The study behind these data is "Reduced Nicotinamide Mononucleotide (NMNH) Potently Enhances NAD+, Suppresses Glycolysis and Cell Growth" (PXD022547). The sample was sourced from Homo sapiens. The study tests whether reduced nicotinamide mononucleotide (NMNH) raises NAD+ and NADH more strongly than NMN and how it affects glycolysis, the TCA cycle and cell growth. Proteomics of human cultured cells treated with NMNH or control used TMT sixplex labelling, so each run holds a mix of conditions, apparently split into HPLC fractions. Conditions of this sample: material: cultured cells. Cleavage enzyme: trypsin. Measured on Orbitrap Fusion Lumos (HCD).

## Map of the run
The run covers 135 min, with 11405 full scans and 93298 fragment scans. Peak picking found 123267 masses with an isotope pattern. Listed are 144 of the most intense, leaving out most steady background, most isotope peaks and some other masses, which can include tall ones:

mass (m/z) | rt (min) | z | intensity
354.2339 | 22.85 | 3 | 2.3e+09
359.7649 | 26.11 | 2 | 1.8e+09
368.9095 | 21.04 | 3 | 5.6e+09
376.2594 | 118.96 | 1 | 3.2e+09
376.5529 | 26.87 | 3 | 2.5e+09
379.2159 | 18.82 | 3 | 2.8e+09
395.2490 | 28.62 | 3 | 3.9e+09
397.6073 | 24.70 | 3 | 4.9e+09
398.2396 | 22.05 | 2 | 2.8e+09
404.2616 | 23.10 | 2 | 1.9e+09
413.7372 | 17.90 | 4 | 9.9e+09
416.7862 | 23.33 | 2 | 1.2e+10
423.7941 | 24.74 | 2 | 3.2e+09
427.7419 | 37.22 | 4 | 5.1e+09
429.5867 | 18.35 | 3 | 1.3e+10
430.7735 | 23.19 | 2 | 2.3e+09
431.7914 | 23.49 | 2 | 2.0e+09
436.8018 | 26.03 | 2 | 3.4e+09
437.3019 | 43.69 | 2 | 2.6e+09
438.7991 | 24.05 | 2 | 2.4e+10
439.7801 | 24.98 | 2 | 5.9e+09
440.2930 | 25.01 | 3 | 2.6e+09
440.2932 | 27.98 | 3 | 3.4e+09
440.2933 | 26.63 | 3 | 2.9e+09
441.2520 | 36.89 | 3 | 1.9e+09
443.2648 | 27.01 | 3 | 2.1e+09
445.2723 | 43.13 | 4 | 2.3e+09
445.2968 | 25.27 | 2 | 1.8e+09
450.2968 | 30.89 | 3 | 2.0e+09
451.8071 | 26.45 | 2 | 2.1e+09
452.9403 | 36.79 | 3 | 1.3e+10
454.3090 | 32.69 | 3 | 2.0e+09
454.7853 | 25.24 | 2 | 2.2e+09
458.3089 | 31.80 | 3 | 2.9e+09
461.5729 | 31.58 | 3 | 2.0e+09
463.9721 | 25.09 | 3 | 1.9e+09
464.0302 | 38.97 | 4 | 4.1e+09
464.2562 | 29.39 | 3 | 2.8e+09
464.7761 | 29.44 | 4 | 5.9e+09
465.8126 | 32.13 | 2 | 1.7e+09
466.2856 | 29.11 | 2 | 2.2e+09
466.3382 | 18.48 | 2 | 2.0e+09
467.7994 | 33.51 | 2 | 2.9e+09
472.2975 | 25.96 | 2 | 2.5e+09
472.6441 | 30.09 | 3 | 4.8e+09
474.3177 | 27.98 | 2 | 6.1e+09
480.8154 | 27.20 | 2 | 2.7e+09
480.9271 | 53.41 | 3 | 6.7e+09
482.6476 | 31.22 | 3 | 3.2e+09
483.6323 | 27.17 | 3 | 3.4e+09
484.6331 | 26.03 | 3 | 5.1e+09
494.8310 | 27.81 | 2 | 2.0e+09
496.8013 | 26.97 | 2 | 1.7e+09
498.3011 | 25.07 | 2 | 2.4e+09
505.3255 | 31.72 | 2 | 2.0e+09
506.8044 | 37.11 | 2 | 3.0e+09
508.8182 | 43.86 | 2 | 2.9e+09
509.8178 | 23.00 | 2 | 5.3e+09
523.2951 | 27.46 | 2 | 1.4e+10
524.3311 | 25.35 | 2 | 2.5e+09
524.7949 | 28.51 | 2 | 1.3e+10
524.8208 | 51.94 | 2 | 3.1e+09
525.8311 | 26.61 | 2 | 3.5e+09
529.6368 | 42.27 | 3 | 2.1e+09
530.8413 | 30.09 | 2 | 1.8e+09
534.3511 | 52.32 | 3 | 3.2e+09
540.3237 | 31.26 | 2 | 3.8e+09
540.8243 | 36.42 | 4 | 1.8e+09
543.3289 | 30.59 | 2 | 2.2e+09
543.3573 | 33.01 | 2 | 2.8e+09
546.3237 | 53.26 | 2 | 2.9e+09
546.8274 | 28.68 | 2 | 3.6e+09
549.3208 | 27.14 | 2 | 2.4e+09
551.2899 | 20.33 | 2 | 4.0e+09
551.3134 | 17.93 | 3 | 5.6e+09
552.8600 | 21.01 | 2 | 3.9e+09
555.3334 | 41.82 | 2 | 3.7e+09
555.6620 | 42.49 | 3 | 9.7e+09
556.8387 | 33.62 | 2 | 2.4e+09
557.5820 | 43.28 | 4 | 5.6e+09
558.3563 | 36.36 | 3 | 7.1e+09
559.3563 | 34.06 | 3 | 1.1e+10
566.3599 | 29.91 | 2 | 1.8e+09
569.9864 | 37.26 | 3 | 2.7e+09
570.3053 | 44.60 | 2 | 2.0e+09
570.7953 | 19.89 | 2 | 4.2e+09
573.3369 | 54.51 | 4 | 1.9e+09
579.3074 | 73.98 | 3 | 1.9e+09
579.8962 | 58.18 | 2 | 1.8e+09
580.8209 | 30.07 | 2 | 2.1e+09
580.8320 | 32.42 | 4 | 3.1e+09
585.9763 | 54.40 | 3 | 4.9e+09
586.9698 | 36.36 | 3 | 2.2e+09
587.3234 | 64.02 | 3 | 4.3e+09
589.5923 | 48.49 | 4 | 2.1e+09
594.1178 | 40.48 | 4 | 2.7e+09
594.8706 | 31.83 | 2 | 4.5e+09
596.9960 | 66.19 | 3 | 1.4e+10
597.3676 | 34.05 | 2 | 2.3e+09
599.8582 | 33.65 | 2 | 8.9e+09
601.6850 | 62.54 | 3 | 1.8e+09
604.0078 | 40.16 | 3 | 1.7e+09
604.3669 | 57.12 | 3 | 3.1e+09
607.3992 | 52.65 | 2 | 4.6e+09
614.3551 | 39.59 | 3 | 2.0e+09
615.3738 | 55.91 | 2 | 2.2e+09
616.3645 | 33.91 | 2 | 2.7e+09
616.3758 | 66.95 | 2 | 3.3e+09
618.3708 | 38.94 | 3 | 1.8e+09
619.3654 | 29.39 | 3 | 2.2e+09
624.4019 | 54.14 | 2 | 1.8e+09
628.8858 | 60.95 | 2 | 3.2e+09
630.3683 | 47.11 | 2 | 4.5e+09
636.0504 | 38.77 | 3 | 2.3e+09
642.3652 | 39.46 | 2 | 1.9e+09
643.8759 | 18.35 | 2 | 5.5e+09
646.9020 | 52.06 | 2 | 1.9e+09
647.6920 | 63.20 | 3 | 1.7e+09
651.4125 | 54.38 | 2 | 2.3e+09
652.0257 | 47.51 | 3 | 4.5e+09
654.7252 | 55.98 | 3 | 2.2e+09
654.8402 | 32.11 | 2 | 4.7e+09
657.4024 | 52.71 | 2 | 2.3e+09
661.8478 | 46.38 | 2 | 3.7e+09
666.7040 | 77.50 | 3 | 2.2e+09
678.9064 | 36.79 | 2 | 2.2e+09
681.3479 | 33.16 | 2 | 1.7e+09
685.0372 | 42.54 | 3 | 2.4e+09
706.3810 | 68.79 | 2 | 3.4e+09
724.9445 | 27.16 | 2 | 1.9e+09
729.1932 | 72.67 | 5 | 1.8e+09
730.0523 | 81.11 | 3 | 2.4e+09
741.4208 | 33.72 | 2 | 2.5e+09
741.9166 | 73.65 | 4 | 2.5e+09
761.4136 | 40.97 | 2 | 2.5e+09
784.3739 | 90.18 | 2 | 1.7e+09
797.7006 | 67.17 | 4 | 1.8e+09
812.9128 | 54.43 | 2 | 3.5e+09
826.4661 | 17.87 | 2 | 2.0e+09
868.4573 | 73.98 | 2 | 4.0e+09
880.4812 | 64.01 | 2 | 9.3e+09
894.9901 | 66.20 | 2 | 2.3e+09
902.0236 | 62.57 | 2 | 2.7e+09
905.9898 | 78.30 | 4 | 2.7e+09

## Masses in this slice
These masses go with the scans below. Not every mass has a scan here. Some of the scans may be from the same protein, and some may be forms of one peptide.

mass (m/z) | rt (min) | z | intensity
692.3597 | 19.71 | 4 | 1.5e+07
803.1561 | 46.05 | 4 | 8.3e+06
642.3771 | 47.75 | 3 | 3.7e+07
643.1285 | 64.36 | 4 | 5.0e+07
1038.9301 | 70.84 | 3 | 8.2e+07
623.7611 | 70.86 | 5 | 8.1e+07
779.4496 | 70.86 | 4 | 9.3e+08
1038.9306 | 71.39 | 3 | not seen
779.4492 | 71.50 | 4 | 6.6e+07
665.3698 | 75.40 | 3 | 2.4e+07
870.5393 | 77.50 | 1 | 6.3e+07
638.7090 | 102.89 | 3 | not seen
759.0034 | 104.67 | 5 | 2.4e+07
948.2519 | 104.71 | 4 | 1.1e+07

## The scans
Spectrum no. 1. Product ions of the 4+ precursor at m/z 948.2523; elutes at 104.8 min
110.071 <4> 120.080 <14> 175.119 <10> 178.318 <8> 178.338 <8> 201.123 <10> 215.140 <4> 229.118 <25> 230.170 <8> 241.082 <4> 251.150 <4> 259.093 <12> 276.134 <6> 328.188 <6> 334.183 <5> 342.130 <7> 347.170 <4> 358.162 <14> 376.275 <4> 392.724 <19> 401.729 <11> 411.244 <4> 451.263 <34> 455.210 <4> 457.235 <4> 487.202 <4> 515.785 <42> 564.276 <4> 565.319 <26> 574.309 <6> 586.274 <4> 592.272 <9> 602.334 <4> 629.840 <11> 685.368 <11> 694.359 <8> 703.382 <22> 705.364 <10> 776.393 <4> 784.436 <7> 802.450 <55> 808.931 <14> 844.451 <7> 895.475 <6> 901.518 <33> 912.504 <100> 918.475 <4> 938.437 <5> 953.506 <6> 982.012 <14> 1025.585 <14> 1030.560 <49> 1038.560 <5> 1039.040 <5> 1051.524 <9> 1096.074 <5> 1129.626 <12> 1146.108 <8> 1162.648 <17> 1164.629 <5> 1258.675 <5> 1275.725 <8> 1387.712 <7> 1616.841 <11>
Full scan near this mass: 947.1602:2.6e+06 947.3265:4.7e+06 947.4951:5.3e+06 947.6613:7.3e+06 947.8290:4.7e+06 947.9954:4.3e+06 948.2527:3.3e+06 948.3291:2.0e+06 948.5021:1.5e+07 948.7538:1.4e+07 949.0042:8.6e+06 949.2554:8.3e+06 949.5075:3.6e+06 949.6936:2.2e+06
Assignments:
110.071  H immonium
120.080  F immonium
175.119  y1
201.123  int TV
229.118  int VE
230.170  cleaved tag
241.082  int EE-H2O
251.150  int IH
259.093  int EE
276.134  int GAF
328.188  int VVE
342.130  int PED
347.170  int GAFA
358.162  int EVE
411.244  y3
455.210  int PEDI
487.202  int EVEE
574.309  y4
592.272  int PEDIH
602.334  b4
685.368  b5-H2O
703.382  b5
784.436  b6-H2O
802.450  b6
808.931  y13^2
844.451  y14^2
895.475  y7-NH3
901.518  b7
912.504  y7
953.506  y16^2
982.012  y17^2
1025.585  y8
1030.560  b8
1038.560  y18^2
1096.074  y19^2
1129.626  b9
1162.648  y9
1258.675  b10
1275.725  y10
1387.712  b11
1616.841  y13
Top hit: [TMT6plex]-AAETTVVEVEEIVDIGAFAPEDIHIPQIYVHR (very high, 99%)

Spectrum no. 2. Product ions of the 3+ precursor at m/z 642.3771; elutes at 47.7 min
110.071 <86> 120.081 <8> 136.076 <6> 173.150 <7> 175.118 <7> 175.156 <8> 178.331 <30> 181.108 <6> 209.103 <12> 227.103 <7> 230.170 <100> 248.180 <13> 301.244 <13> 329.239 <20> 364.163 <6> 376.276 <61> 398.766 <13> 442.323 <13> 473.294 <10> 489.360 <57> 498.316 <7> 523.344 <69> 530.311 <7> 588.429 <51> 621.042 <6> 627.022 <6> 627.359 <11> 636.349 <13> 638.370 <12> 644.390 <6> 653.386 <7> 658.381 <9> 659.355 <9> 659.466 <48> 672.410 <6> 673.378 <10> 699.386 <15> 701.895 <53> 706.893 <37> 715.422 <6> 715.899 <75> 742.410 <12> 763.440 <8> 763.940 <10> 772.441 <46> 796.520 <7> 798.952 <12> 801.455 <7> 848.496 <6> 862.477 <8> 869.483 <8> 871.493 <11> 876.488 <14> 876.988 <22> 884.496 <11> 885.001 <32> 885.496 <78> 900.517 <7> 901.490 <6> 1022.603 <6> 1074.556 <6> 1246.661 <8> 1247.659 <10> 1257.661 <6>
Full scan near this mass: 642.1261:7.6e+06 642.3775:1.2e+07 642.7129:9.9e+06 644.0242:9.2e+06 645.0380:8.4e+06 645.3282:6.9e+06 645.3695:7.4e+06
Assignments:
120.081  F immonium
230.170  cleaved tag
301.244  a1
329.239  b1
376.276  y1
442.323  b2
498.316  y4^2
523.344  y2
627.359  y6^2
638.370  y3
672.410  b4
701.895  b8^2
742.410  y8^2
798.952  y9^2
801.455  b5
Top hit: [TMT6plex]-VITEEEK[TMT6plex]N[Deamidated]FK[TMT6plex] (very high, 99%)

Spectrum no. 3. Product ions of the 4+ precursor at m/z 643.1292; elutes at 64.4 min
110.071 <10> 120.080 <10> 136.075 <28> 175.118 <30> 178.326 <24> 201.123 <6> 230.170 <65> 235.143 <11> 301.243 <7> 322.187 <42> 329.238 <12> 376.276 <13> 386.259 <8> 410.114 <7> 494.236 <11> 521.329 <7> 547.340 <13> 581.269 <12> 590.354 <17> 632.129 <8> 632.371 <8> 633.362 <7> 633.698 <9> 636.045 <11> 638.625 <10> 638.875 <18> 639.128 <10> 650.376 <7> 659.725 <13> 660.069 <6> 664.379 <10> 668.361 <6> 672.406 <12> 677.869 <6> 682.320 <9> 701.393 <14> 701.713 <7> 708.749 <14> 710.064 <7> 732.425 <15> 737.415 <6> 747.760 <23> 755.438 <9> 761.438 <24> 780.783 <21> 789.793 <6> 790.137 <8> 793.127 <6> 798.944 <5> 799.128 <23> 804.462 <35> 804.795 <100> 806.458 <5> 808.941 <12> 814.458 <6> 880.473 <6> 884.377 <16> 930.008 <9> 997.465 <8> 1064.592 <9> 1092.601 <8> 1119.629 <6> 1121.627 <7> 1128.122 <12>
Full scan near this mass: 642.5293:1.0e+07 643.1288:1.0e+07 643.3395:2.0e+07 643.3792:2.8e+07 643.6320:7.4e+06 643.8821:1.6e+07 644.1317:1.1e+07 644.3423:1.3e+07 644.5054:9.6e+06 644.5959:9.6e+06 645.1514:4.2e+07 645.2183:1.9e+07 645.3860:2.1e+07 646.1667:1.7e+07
Compared with scan 2, this peptide measures about 644.38 Da heavier. The peaks in common include that scan's b1 and b4. Moved by the same mass, divided by the ion's charge: scan 2's y8^2 to 1064.592 (y14^2 here).
Assignments:
120.080  F immonium
175.118  y1
230.170  cleaved tag
301.243  a1
329.238  b1
547.340  y10^3
590.354  y11^3
633.362  y12^3
633.698  y12^3 13C
636.045  b10^3
638.625  precursor-H2O^4
638.875  precursor-NH3^4
639.128  precursor-NH3^4 13C
659.725  b11^3
664.379  y6
672.406  b4
701.393  b8^2
708.749  b12^3
710.064  y14^3
732.425  b13^3
747.760  y15^3
761.438  b14^3
799.128  b15^3
1064.592  y14^2
Top hit: [TMT6plex]-VITEEEK[TMT6plex]NFK[TMT6plex]AFASLR (very high, 99%)

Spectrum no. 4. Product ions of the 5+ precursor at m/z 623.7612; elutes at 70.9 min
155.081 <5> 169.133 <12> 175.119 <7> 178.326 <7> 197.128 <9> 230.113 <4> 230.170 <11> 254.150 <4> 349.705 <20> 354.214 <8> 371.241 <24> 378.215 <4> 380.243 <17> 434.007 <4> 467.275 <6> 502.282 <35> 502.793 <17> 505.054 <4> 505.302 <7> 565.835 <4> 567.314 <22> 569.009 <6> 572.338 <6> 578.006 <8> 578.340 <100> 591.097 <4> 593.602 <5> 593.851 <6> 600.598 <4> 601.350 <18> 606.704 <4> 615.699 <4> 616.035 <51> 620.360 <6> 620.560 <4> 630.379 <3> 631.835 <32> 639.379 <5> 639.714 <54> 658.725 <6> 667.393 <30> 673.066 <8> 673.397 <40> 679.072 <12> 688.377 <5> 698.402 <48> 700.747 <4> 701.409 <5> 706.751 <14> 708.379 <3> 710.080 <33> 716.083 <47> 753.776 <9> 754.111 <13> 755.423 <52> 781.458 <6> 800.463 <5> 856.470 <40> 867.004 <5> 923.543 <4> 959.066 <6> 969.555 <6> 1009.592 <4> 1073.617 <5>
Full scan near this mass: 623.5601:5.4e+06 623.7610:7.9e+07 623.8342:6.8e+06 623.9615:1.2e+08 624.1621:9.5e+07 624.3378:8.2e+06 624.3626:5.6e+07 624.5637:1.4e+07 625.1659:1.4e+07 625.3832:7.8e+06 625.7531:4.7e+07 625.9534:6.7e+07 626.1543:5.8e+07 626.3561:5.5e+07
Assignments:
155.081  int GP
169.133  int PV-CO
175.119  y1
197.128  int PV
230.113  int TQ
230.170  cleaved tag
254.150  int GPV
349.705  y6^2
354.214  y3-NH3
371.241  y3
378.215  y7^2
380.243  b3^2
467.275  b5^2
502.282  y4
502.793  b6^2
567.314  b7^2
578.340  b10^3
601.350  y5
616.035  b11^3
620.360  precursor-NH3^5
620.560  precursor-NH3^5 13C
631.835  b8^2
639.714  b12^3
673.397  b13^3
688.377  b9^2
698.402  y6
716.083  b14^3
753.776  b15^3
754.111  b15^3 13C
755.423  y7
856.470  y8
867.004  b10^2
923.543  b11^2
959.066  b12^2
969.555  y9
1009.592  b13^2
1073.617  b14^2
Top hit: [TMT6plex]-K[TMT6plex]GDSSAEELK[TMT6plex]LATQLTGPVMPVR (very high, 99%)

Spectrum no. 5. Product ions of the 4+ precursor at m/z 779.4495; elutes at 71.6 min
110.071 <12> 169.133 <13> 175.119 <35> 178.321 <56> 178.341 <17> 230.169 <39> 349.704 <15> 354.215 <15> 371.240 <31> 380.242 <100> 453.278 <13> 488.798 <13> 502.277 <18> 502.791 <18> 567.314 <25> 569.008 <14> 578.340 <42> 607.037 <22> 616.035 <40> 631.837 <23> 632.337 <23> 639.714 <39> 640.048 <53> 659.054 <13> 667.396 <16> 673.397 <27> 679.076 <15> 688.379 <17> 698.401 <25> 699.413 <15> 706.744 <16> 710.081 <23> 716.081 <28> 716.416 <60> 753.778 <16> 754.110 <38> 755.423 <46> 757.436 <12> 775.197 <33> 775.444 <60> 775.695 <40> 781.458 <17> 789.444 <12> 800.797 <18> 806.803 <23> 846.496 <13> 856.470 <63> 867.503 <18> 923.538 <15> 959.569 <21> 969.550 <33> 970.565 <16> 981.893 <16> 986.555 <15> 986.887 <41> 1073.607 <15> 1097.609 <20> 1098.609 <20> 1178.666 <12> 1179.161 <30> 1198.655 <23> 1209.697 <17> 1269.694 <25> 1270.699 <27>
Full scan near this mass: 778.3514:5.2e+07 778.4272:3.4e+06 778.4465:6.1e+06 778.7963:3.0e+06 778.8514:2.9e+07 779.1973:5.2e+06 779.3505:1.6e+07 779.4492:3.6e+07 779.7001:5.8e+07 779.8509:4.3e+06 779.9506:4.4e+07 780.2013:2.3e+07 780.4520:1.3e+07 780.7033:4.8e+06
The same neutral mass as scan 4, at another charge. Shared peaks include that scan's y1, y3, y4, y6, y6^2, y7, y8 and y9.
Assignments:
175.119  y1
230.169  cleaved tag
349.704  y6^2
354.215  y3-NH3
371.240  y3
380.242  b3^2
502.277  y4
502.791  b6^2
567.314  b7^2
578.340  b10^3
616.035  b11^3
631.837  b8^2
632.337  b8^2 13C
639.714  b12^3
640.048  b12^3 13C
673.397  b13^3
688.379  b9^2
698.401  y6
716.081  b14^3
716.416  b14^3 13C
753.778  b15^3
754.110  b15^3 13C
755.423  y7
775.197  precursor-NH3^4
775.444  precursor-NH3^4 13C
775.695  precursor-NH3^4 13C2
846.496  b4
856.470  y8
923.538  b11^2
969.550  y9
986.555  b6-H2O
1073.607  b14^2
1097.609  y10
1098.609  y10 13C
1178.666  y20^2
1179.161  y20^2 13C
1198.655  y11
1269.694  y12
1270.699  y12 13C
Top hit: [TMT6plex]-K[TMT6plex]GDSSAEELK[TMT6plex]LATQLTGPVMPVR (very high, 99%)

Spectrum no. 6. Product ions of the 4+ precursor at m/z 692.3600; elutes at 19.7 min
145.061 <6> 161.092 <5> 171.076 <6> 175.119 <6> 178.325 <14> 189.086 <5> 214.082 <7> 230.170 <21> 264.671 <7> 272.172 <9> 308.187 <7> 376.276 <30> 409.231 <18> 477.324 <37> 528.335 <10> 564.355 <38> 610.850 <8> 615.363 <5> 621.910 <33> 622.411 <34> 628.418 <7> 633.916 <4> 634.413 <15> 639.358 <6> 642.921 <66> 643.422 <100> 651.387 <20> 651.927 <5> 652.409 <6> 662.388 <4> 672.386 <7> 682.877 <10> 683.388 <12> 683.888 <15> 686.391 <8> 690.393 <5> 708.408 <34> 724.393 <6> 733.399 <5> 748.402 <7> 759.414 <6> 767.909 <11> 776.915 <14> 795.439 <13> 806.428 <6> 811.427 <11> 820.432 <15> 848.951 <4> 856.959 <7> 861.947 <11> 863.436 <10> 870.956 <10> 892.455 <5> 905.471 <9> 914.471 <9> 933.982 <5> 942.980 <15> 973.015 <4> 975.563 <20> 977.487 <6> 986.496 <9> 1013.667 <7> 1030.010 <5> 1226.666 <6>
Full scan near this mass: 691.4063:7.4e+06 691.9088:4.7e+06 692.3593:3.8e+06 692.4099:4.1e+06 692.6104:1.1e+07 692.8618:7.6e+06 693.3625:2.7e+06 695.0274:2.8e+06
Assignments:
145.061  int GS
161.092  a2
171.076  b2-H2O
189.086  b2
230.170  cleaved tag
308.187  b4-H2O^2
376.276  y1
477.324  y2
564.355  y3
610.850  b7^2
615.363  b4-H2O
639.358  b8^2
651.387  y4
682.877  b9^2
690.393  y5-H2O
708.408  y5
724.393  b10-H2O^2
733.399  b10^2
748.402  b5
767.909  b11-H2O^2
776.915  b11^2
795.439  y6
811.427  b12-H2O^2
820.432  b12^2
861.947  b13-H2O^2
863.436  b6
870.956  b13^2
905.471  b14-H2O^2
914.471  b14^2
933.982  b15-H2O^2
942.980  b15^2
977.487  b16-H2O^2
986.496  b16^2
1030.010  b17^2
Top hit: TSSK[TMT6plex]DDK[TMT6plex]GSTSSTSGSSGSSTK[TMT6plex] (very high, 99%)

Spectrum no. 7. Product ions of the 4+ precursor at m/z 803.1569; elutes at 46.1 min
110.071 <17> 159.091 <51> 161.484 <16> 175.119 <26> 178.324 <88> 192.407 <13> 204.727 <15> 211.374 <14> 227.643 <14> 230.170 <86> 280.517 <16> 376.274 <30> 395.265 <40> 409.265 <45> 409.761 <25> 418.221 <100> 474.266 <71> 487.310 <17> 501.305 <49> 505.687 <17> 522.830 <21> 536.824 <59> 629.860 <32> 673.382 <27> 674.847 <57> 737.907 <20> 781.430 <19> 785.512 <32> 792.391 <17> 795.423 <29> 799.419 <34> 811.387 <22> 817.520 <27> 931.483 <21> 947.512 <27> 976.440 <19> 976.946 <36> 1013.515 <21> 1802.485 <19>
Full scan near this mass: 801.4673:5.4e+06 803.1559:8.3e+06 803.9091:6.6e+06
Assignments:
159.091  W immonium
175.119  y1
230.170  cleaved tag
409.265  b3^2
418.221  y3
474.266  y6^2
501.305  b5^2
536.824  b6^2
629.860  b7^2
673.382  b8^2
674.847  y10^2
811.387  y13^2
817.520  b3
931.483  b13^2
947.512  y6
976.440  y16^2
976.946  y16^2 13C
Top hit: [TMT6plex]-K[TMT6plex]TEPSAWSQDTGDANTN[Deamidated]GK[TMT6plex]DWGR (high, 90%)

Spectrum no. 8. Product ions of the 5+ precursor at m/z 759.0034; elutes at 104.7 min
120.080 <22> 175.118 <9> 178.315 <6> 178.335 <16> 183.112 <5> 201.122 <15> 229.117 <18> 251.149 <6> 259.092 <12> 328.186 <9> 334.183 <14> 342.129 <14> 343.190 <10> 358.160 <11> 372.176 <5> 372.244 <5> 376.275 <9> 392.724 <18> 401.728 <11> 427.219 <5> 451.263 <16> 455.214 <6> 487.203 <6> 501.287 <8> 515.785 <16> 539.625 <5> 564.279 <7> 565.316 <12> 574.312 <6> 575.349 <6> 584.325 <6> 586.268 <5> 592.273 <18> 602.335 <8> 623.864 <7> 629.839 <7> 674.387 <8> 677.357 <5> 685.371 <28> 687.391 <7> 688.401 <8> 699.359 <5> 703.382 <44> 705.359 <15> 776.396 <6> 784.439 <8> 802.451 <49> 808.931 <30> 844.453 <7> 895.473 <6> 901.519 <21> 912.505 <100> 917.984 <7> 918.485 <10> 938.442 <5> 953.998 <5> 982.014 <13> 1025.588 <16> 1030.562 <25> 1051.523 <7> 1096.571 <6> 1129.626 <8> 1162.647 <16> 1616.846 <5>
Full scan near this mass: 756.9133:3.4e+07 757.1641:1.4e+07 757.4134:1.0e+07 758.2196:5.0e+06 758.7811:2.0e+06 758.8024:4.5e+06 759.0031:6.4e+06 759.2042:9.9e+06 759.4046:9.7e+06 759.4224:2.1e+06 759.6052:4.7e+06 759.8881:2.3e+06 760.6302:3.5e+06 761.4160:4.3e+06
Assignments:
120.080  F immonium
175.118  y1
183.112  int TV-H2O
201.122  int TV
229.117  int VE
251.149  int IH
259.092  int EE
328.186  int VVE
342.129  int PED
358.160  int EVE
372.176  int EEI
372.244  b2
455.214  int PEDI
487.203  int EVEE
501.287  b3
539.625  y13^3
574.312  y4
584.325  b4-H2O
592.273  int PEDIH
602.335  b4
685.371  b5-H2O
687.391  y5
688.401  y5 13C
703.382  b5
705.359  int PEDIHI
784.439  b6-H2O
802.451  b6
808.931  y13^2
844.453  y14^2
895.473  y7-NH3
901.519  b7
912.505  y7
917.984  y15^2
918.485  y15^2 13C
982.014  y17^2
1025.588  y8
1030.562  b8
1129.626  b9
1162.647  y9
1616.846  y13
Top hit: [TMT6plex]-AAETTVVEVEEIVDIGAFAPEDIHIPQIYVHR picked at isotope +1 (very high, 99%)

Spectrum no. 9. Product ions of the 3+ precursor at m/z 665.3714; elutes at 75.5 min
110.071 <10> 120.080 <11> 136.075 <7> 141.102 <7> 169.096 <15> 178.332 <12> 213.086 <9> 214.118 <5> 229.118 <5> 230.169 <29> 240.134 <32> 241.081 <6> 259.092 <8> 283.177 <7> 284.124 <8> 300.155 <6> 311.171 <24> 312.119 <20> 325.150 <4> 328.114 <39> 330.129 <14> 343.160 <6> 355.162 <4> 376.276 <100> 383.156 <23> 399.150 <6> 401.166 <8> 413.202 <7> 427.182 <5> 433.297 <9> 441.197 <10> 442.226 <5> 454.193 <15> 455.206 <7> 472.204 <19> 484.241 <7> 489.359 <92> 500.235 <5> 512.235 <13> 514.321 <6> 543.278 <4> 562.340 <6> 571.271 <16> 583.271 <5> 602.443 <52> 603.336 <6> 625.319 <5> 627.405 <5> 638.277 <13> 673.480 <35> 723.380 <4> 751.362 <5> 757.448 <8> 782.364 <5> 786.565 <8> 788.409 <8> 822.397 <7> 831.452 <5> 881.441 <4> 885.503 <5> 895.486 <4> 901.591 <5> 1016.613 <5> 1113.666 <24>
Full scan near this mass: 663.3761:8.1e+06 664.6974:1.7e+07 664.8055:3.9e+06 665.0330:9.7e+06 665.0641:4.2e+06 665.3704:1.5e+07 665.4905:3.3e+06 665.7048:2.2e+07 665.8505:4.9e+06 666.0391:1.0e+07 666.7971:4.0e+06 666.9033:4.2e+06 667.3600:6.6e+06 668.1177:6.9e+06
Assignments:
141.102  int PA-CO
169.096  int PA
213.086  int PD
214.118  int AAA
229.118  int DL
230.169  cleaved tag
240.134  int PAA
241.081  b2-H2O
259.092  b2
284.124  int APD
300.155  int DLA
311.171  int PAAA
312.119  b3-H2O
328.114  int PDD
330.129  b3
343.160  int EAAA
355.162  int AAPD
376.276  y1
383.156  b4-H2O
399.150  int APDD
401.166  b4
441.197  int PDDL
454.193  b5-H2O
472.204  b5
489.359  y2
512.235  int PDDLA
543.278  a6
571.271  b6
602.443  y3
625.319  int PDDLAL
673.480  y4
786.565  y5
881.441  b10
901.591  y6
1016.613  y7
1113.666  y8
Top hit: EEAAAVPAAAPDDLALLK[TMT6plex] (very high, 99%)

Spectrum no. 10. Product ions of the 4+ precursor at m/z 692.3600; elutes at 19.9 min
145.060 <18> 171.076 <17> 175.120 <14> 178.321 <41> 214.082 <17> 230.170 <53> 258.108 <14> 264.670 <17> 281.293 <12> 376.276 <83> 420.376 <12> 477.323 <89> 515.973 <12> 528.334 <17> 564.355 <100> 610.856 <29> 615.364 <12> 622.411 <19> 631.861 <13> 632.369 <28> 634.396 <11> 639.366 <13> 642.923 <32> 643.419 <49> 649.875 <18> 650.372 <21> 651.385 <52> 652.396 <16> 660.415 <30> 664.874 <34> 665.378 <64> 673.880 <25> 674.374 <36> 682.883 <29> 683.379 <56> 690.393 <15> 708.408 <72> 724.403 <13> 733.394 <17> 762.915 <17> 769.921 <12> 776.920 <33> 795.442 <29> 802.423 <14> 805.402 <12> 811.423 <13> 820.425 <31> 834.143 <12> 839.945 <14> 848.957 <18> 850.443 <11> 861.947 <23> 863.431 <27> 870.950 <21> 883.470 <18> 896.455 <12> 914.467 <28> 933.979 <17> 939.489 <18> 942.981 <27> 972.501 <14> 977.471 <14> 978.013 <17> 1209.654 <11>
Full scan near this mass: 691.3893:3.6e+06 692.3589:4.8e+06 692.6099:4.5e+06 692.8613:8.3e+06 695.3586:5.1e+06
The same precursor as scan 6 and at about the same time. Shared peaks include scan 6's b14^2, b15^2, y1, y2, y3, y4, y5 and y6.
Assignments:
145.060  int GS
171.076  b2-H2O
230.170  cleaved tag
258.108  b3-H2O
376.276  y1
477.323  y2
564.355  y3
610.856  b7^2
615.364  b4-H2O
639.366  b8^2
651.385  y4
673.880  b9-H2O^2
674.374  b9-NH3^2
682.883  b9^2
690.393  y5-H2O
708.408  y5
724.403  b10-H2O^2
733.394  b10^2
776.920  b11^2
795.442  y6
811.423  b12-H2O^2
820.425  b12^2
861.947  b13-H2O^2
863.431  b6
870.950  b13^2
914.467  b14^2
933.979  b15-H2O^2
939.489  y8
942.981  b15^2
Top hit: TSSK[TMT6plex]DDK[TMT6plex]GSTSSTSGSSGSSTK[TMT6plex] (very high, 99%)

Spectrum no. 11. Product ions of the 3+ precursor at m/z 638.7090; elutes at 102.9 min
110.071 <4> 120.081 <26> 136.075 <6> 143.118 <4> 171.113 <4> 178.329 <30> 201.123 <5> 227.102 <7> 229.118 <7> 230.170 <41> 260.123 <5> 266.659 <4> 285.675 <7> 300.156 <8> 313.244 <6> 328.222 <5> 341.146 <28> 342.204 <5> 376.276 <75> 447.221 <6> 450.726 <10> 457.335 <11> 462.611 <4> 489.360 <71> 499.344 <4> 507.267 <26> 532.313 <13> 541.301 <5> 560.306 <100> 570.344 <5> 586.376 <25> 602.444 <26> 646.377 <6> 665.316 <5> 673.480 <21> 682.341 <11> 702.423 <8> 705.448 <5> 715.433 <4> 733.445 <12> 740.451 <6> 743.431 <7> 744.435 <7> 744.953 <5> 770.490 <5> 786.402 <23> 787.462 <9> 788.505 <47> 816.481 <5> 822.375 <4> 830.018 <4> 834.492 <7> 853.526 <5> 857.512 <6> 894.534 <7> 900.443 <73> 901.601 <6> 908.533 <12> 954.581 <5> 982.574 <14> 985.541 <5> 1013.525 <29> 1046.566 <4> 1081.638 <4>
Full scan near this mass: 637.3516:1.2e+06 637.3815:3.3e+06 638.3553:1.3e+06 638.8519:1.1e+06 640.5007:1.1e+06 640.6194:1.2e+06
Assignments:
143.118  int GI-CO
171.113  int GI
201.123  int ID-CO
227.102  int PE
229.118  int ID
230.170  cleaved tag
300.156  int IDA
341.146  int PEN
342.204  int LID
376.276  y1
447.221  b2
489.360  y2
532.313  a3
560.306  b3
602.444  y3
673.480  y4
682.341  int PENLID
770.490  y5-H2O
786.402  b5
788.505  y5
900.443  b6
901.601  y6
1013.525  b7
Top hit: [TMT6plex]-C[Carbamidomethyl]GIPENLIDALLK[TMT6plex] (very high, 99%)

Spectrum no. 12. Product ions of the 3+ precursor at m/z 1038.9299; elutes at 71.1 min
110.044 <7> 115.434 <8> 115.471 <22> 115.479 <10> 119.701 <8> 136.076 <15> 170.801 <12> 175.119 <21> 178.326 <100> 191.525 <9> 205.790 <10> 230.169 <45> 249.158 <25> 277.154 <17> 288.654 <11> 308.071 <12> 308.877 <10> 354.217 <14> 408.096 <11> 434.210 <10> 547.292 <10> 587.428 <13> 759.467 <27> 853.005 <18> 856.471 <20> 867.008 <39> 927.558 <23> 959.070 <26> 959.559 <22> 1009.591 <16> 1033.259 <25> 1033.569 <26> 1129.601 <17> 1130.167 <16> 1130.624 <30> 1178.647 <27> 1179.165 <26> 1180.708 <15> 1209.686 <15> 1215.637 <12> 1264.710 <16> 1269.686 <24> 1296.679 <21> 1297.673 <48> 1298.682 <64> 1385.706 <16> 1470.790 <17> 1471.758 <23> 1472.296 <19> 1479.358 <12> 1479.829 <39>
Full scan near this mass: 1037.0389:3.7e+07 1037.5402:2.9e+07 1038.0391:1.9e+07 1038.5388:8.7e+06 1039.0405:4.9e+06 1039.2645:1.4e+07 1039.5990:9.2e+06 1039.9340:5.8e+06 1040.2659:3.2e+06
Same neutral mass as scan 5, in a different charge state and at about the same time. Shared peaks include that scan's y1, y8, y12 and y20^2.
Assignments:
175.119  y1
230.169  cleaved tag
354.217  y3-NH3
587.428  b1
759.467  b3
856.471  y8
867.008  b10^2
959.070  b12^2
1009.591  b13^2
1033.259  precursor-NH3^3
1130.167  b15^2
1178.647  y20^2
1180.708  b16^2
1269.686  y12
Top hit: [TMT6plex]-K[TMT6plex]GDSSAEELK[TMT6plex]LATQLTGPVMPVR (high, 90%)

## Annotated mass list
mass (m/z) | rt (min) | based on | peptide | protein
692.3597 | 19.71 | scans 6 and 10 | TSSK[TMT6plex]DDK[TMT6plex]GSTSSTSGSSGSSTK[TMT6plex] | SLTM
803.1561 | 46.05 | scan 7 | [TMT6plex]-K[TMT6plex]TEPSAWSQDTGDANTN[Deamidated]GK[TMT6plex]DWGR | MTDH
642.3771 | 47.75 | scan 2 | [TMT6plex]-VITEEEK[TMT6plex]N[Deamidated]FK[TMT6plex] | RPL13
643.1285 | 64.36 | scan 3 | [TMT6plex]-VITEEEK[TMT6plex]NFK[TMT6plex]AFASLR | RPL13
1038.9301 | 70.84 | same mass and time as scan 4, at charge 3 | [TMT6plex]-K[TMT6plex]GDSSAEELK[TMT6plex]LATQLTGPVMPVR | RPL13
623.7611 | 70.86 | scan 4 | [TMT6plex]-K[TMT6plex]GDSSAEELK[TMT6plex]LATQLTGPVMPVR | RPL13
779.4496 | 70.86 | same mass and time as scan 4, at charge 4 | [TMT6plex]-K[TMT6plex]GDSSAEELK[TMT6plex]LATQLTGPVMPVR | RPL13
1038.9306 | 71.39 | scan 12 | [TMT6plex]-K[TMT6plex]GDSSAEELK[TMT6plex]LATQLTGPVMPVR | RPL13
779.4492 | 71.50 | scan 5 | [TMT6plex]-K[TMT6plex]GDSSAEELK[TMT6plex]LATQLTGPVMPVR | RPL13
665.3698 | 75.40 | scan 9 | EEAAAVPAAAPDDLALLK[TMT6plex] | MTDH
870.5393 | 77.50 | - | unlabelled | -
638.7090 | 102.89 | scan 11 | [TMT6plex]-C[Carbamidomethyl]GIPENLIDALLK[TMT6plex] | OXCT1
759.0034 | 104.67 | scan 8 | [TMT6plex]-AAETTVVEVEEIVDIGAFAPEDIHIPQIYVHR picked at isotope +1 | OXCT1
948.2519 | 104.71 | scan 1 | [TMT6plex]-AAETTVVEVEEIVDIGAFAPEDIHIPQIYVHR | OXCT1

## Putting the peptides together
- Scans 1, 8 and 11: 2 peptides of Succinyl-CoA:3-ketoacid coenzyme A transferase 1, mitochondrial (OXCT1, P55809). These scans cover residues 67-79 and 237-268 of its 520 residues.
- Scans 2, 3, 4, 5 and 12: 3 peptides of Large ribosomal subunit protein eL13 (RPL13, P26373). These scans cover residues 136-158 and 168-183 of its 211 residues.
- Scans 7 and 9: 2 peptides of Protein LYRIC (MTDH, Q86UE4). These scans cover residues 90-107 and 316-338 of its 582 residues.